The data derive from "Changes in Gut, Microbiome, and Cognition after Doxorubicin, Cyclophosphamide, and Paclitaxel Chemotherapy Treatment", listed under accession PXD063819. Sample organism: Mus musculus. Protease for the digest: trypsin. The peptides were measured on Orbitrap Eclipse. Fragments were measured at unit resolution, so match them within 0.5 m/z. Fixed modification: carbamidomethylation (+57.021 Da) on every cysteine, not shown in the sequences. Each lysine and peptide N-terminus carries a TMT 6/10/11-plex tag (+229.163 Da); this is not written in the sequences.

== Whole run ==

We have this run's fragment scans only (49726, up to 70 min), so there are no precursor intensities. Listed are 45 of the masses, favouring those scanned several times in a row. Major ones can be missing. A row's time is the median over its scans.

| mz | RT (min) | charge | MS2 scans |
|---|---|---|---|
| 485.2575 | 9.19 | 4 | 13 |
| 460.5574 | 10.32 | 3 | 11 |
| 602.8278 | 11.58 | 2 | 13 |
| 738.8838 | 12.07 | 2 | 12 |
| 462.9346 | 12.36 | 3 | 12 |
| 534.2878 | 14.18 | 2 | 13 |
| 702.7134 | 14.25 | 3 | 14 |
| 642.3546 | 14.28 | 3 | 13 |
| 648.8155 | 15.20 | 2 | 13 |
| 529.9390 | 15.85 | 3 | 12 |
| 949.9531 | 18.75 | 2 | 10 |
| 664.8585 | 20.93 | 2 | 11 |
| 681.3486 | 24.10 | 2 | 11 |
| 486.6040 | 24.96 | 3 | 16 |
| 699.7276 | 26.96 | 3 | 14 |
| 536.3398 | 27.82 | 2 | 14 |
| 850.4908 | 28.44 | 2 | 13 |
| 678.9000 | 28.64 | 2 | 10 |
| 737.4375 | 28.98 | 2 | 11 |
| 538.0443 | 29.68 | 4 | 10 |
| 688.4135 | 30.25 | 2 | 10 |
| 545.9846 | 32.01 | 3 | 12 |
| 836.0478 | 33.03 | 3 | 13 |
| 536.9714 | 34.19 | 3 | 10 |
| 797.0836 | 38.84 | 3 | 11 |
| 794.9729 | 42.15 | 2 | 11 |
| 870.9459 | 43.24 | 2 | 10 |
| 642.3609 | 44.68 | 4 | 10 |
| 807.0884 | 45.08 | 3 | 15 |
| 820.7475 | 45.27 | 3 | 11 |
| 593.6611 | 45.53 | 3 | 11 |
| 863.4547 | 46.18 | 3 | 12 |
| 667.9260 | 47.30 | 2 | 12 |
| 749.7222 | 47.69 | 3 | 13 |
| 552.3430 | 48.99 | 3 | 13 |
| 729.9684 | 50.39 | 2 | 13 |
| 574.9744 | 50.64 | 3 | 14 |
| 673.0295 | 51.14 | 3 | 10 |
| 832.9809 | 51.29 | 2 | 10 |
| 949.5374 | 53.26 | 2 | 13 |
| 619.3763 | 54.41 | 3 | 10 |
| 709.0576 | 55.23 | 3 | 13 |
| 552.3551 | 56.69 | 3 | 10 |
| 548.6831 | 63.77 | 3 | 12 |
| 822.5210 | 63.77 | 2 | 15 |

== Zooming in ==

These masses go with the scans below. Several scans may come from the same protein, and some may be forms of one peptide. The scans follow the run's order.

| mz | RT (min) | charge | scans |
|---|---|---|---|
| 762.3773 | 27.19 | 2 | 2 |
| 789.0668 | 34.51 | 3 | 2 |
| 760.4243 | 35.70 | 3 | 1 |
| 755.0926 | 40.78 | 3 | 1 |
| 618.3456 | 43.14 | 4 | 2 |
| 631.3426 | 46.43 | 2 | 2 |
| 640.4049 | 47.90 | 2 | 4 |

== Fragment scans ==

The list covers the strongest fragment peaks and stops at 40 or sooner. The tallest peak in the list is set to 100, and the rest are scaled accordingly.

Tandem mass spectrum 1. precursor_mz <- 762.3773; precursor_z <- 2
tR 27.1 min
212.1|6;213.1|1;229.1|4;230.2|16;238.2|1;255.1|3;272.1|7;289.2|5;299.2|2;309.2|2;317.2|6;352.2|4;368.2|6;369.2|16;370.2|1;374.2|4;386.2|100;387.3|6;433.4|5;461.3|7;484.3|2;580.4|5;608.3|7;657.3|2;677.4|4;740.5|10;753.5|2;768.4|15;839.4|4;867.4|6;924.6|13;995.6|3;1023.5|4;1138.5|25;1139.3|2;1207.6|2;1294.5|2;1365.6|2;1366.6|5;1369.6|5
Fragment assignments: 386.2 [y3] | 1138.5 [b9] | 369.2 [y3-NH3] | 768.4 [b5] | 924.6 [b7] | 740.5 [a5] | 461.3 [b3] | 272.1 [y2-NH3] | 608.3 [b4] | 387.3 [y3+i] | 317.2 [b1] | 867.4 [b6] | 368.2 [y3-H2O] | 580.4 [a4] | 433.4 [a3] | 374.2 [b2] | 839.4 [a6] | 1023.5 [b8] | 995.6 [a8] | 657.3 [y6] | 370.2 [y3-NH3+i]
Ranked matches:
  SGSFCVGVDPNR | very high, 99%

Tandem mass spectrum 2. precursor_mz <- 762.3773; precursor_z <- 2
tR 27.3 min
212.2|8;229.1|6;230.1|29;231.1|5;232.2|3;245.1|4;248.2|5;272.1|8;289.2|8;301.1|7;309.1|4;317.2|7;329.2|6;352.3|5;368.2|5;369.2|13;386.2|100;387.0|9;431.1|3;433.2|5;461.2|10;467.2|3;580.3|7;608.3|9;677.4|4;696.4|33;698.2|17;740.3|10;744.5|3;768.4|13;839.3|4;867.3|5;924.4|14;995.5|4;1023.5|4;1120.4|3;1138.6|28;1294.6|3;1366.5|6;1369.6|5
Same precursor as scan 1 and at about the same time. The peaks in common include scan 1's b3, b4, b5, b6, b7, b8, b9 and y3.
Fragment assignments: 386.2 [y3] | 1138.6 [b9] | 924.4 [b7] | 369.2 [y3-NH3] | 768.4 [b5] | 461.2 [b3] | 740.3 [a5] | 387.0 [y3+i] | 608.3 [b4] | 289.2 [y2 or a1] | 272.1 [y2-NH3] | 580.3 [a4] | 317.2 [b1] | 329.2 [y6(2+)] | 368.2 [y3-H2O] | 867.3 [b6] | 433.2 [a3] | 995.5 [a8] | 1023.5 [b8] | 839.3 [a6] | 1120.4 [b9-H2O]
Ranked matches:
  SGSFCVGVDPNR | very high, 99%

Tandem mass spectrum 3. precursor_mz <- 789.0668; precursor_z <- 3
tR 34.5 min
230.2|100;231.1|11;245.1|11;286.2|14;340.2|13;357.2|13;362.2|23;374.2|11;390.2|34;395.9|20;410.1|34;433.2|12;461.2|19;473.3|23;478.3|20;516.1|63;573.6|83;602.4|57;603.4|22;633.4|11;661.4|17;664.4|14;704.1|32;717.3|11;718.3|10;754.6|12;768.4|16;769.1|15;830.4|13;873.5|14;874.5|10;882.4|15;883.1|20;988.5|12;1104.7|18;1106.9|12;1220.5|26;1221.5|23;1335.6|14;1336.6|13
Fragment assignments: 573.6 [b6(2+)] | 516.1 [b5(2+)] | 602.4 [y5] | 390.2 [b1] | 410.1 [b3(2+)] | 704.1 [b8(2+)] | 1220.5 [y10] | 1221.5 [y10+i] | 362.2 [a1] | 473.3 [y4] | 603.4 [y5+i] | 461.2 [b2] | 768.4 [b9(2+)] | 882.4 [b11(2+)] | 1335.6 [y11] | 873.5 [b11-H2O(2+)] | 286.2 [y2-NH3] | 830.4 [y7] | 1336.6 [y11+i] | 357.2 [y3-NH3] | 988.5 [y15(2+)] | 433.2 [a2] | 717.3 [y6] | 374.2 [y3]
Ranked matches:
  CAKPDDFNELDEVAQR | very high, 99%

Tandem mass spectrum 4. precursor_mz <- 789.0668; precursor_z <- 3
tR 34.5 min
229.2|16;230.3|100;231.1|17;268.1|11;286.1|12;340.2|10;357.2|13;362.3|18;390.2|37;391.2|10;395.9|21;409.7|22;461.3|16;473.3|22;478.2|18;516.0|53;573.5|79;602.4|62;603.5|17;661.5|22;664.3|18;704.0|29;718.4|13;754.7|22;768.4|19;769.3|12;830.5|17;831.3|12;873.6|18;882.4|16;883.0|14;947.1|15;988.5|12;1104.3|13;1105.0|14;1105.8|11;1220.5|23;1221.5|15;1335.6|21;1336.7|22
Same precursor as scan 3 and at about the same time. The peaks in common include scan 3's b9(2+), b11(2+), y4, y5, y7, y10, y11 and y15(2+).
Fragment assignments: 573.5 [b6(2+)] | 602.4 [y5] | 516.0 [b5(2+)] | 390.2 [b1] | 704.0 [b8(2+)] | 1220.5 [y10] | 409.7 [b3(2+)] | 1336.7 [y11+i] | 473.3 [y4] | 1335.6 [y11] | 768.4 [b9(2+)] | 362.3 [a1] | 873.6 [b11-H2O(2+)] | 603.5 [y5+i] | 830.5 [y7] | 461.3 [b2] | 882.4 [b11(2+)] | 947.1 [b12(2+)] | 1221.5 [y10+i] | 357.2 [y3-NH3] | 286.1 [y2-NH3] | 988.5 [y15(2+)] | 391.2 [b1+i]
Ranked matches:
  CAKPDDFNELDEVAQR | very high, 99%

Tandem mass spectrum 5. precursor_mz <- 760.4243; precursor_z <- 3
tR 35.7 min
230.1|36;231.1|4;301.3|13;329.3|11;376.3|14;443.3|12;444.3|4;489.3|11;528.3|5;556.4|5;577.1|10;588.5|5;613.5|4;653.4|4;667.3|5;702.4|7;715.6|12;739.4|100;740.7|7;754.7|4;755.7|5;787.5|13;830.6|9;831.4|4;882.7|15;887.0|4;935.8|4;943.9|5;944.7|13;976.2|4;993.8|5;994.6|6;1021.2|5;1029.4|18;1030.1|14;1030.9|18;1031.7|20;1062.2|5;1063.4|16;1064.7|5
Fragment assignments: 1063.4 [b8] | 376.3 [y1] | 787.5 [b6] | 301.3 [a1] | 443.3 [b2] | 329.3 [b1] | 489.3 [y2] | 702.4 [y4] | 528.3 [a3] | 556.4 [b3] | 667.3 [b10(2+)] | 588.5 [y3] | 754.7 [p-H2O(3+)] | 444.3 [b2+i] | 887.0 [b14-H2O(2+)] | 976.2 [y15(2+)] | 613.5 [b4]
Ranked matches:
  VNIGSSFENRPM(ox)NVLK | very high, 99%

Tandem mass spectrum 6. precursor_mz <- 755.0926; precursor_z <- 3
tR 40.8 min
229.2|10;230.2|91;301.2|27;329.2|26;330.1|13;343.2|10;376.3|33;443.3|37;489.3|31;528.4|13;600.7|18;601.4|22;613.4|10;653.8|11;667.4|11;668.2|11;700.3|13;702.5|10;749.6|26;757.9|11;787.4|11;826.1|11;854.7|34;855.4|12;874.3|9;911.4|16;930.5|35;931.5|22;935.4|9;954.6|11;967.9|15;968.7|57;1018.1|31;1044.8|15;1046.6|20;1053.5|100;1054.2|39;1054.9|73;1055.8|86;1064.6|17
Against scan 5, the neutral mass is about 16.00 Da lighter. Shared peaks include scan 5's b1, b2, b4, b6, b10(2+), y1, y2 and y4. Moved by the same mass, divided by the ion's charge: scan 5's y15(2+) to 967.9.
Fragment assignments: 443.3 [b2] | 930.5 [y6] | 854.7 [y13(2+)] | 376.3 [y1] | 489.3 [y2] | 301.2 [a1] | 329.2 [b1] | 931.5 [y6+i] | 600.7 [y8(2+)] | 911.4 [y14(2+)] | 967.9 [y15(2+)] | 528.4 [a3] | 700.3 [b5] | 667.4 [b10(2+)] | 787.4 [b6] | 826.1 [y12(2+)] | 613.4 [b4] | 702.5 [y4]
Ranked matches:
  VNIGSSFENRPMNVLK | very high, 99%

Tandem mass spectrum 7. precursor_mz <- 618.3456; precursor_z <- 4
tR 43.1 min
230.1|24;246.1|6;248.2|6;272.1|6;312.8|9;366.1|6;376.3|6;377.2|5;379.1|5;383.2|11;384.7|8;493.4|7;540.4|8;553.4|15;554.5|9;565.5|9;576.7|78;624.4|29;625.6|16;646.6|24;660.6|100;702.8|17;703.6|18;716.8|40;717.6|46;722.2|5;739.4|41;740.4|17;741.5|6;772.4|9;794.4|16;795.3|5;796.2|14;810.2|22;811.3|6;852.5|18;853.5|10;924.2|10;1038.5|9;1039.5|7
Fragment assignments: 660.6 [b9(2+) or y12(2+)] | 576.7 [y10(2+) or b7(2+)] | 739.4 [y7] | 716.8 [b10(2+)] | 624.4 [y6] | 810.2 [b11(2+)] | 852.5 [y8] | 740.4 [y7+i] | 794.4 [b6] | 553.4 [y5] | 383.2 [y3] | 853.5 [y8+i] | 924.2 [b13(2+)] | 312.8 [y6(2+)] | 1038.5 [y9] | 384.7 [y10(3+)] | 1039.5 [y9+i] | 366.1 [y3-NH3] | 246.1 [y2] | 795.3 [b6+i]
Ranked matches:
  FSTGGDKPAIWLDAGIHAR | very high, 99%

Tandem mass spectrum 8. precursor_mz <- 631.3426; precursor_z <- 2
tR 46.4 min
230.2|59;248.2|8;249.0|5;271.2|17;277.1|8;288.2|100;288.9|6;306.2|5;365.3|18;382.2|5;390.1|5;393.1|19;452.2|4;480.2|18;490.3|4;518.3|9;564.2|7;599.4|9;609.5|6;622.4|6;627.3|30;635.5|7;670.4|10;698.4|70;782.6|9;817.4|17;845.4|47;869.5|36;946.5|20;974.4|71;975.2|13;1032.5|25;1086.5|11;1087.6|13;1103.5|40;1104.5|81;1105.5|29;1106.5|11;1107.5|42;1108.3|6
Fragment assignments: 288.2 [y2] | 974.4 [b6] | 698.4 [b4] | 845.4 [b5] | 869.5 [y7] | 627.3 [b3] | 946.5 [a6] | 393.1 [b1] | 365.3 [a1] | 480.2 [b2] | 271.2 [y2-NH3] | 1087.6 [b7] | 670.4 [a4] | 782.6 [y6] | 599.4 [a3] | 564.2 [y4] | 635.5 [y5] | 622.4 [p-H2O(2+)] | 609.5 [b3-H2O] | 452.2 [a2]
Ranked matches:
  YSFAFELR | very high, 99%

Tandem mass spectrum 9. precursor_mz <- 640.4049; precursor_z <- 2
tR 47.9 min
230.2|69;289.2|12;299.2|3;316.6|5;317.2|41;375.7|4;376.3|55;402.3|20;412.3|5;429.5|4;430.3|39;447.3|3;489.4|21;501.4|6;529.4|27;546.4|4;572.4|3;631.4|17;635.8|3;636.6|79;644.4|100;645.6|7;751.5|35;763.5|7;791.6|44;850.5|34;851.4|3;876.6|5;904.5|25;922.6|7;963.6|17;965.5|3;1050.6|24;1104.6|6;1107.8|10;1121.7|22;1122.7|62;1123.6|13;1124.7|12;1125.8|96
Fragment assignments: 644.4 [b4] | 636.6 [y3] | 376.3 [y1] | 791.6 [b5] | 317.2 [b1] | 430.3 [b2] | 751.5 [y4] | 850.5 [y5] | 529.4 [b3] | 904.5 [b6] | 489.4 [y2] | 402.3 [a2] | 963.6 [y6] | 631.4 [p-H2O(2+)] | 289.2 [a1] | 763.5 [a5] | 501.4 [a3] | 876.6 [a6] | 412.3 [b2-H2O] | 851.4 [y5+i]
Ranked matches:
  SIVDFIK | very high, 99%

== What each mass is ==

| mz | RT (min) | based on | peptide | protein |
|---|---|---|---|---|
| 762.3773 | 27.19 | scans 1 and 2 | SGSFCVGVDPNR | Cpa2 |
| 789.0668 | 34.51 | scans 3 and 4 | CAKPDDFNELDEVAQR | Cpa2 |
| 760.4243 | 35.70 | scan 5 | VNIGSSFENRPM(ox)NVLK | Cpa2 |
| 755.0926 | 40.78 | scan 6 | VNIGSSFENRPMNVLK | Cpa2 |
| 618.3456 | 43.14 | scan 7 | FSTGGDKPAIWLDAGIHAR | Cpa2 |
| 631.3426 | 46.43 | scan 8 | YSFAFELR | Cpa2 |
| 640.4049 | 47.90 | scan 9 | SIVDFIK | Cpa2 (or a close relative) |

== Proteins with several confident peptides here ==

- Scans 1, 2, 3, 4, 5, 6, 7, 8 and 9: 6 peptides of Carboxypeptidase A2 (Cpa2, Q504N0). These scans cover residues 145-179, 242-253, 286-292, 318-333 and 373-380 of its 417 residues. 1 of the peptides could also come from a close relative.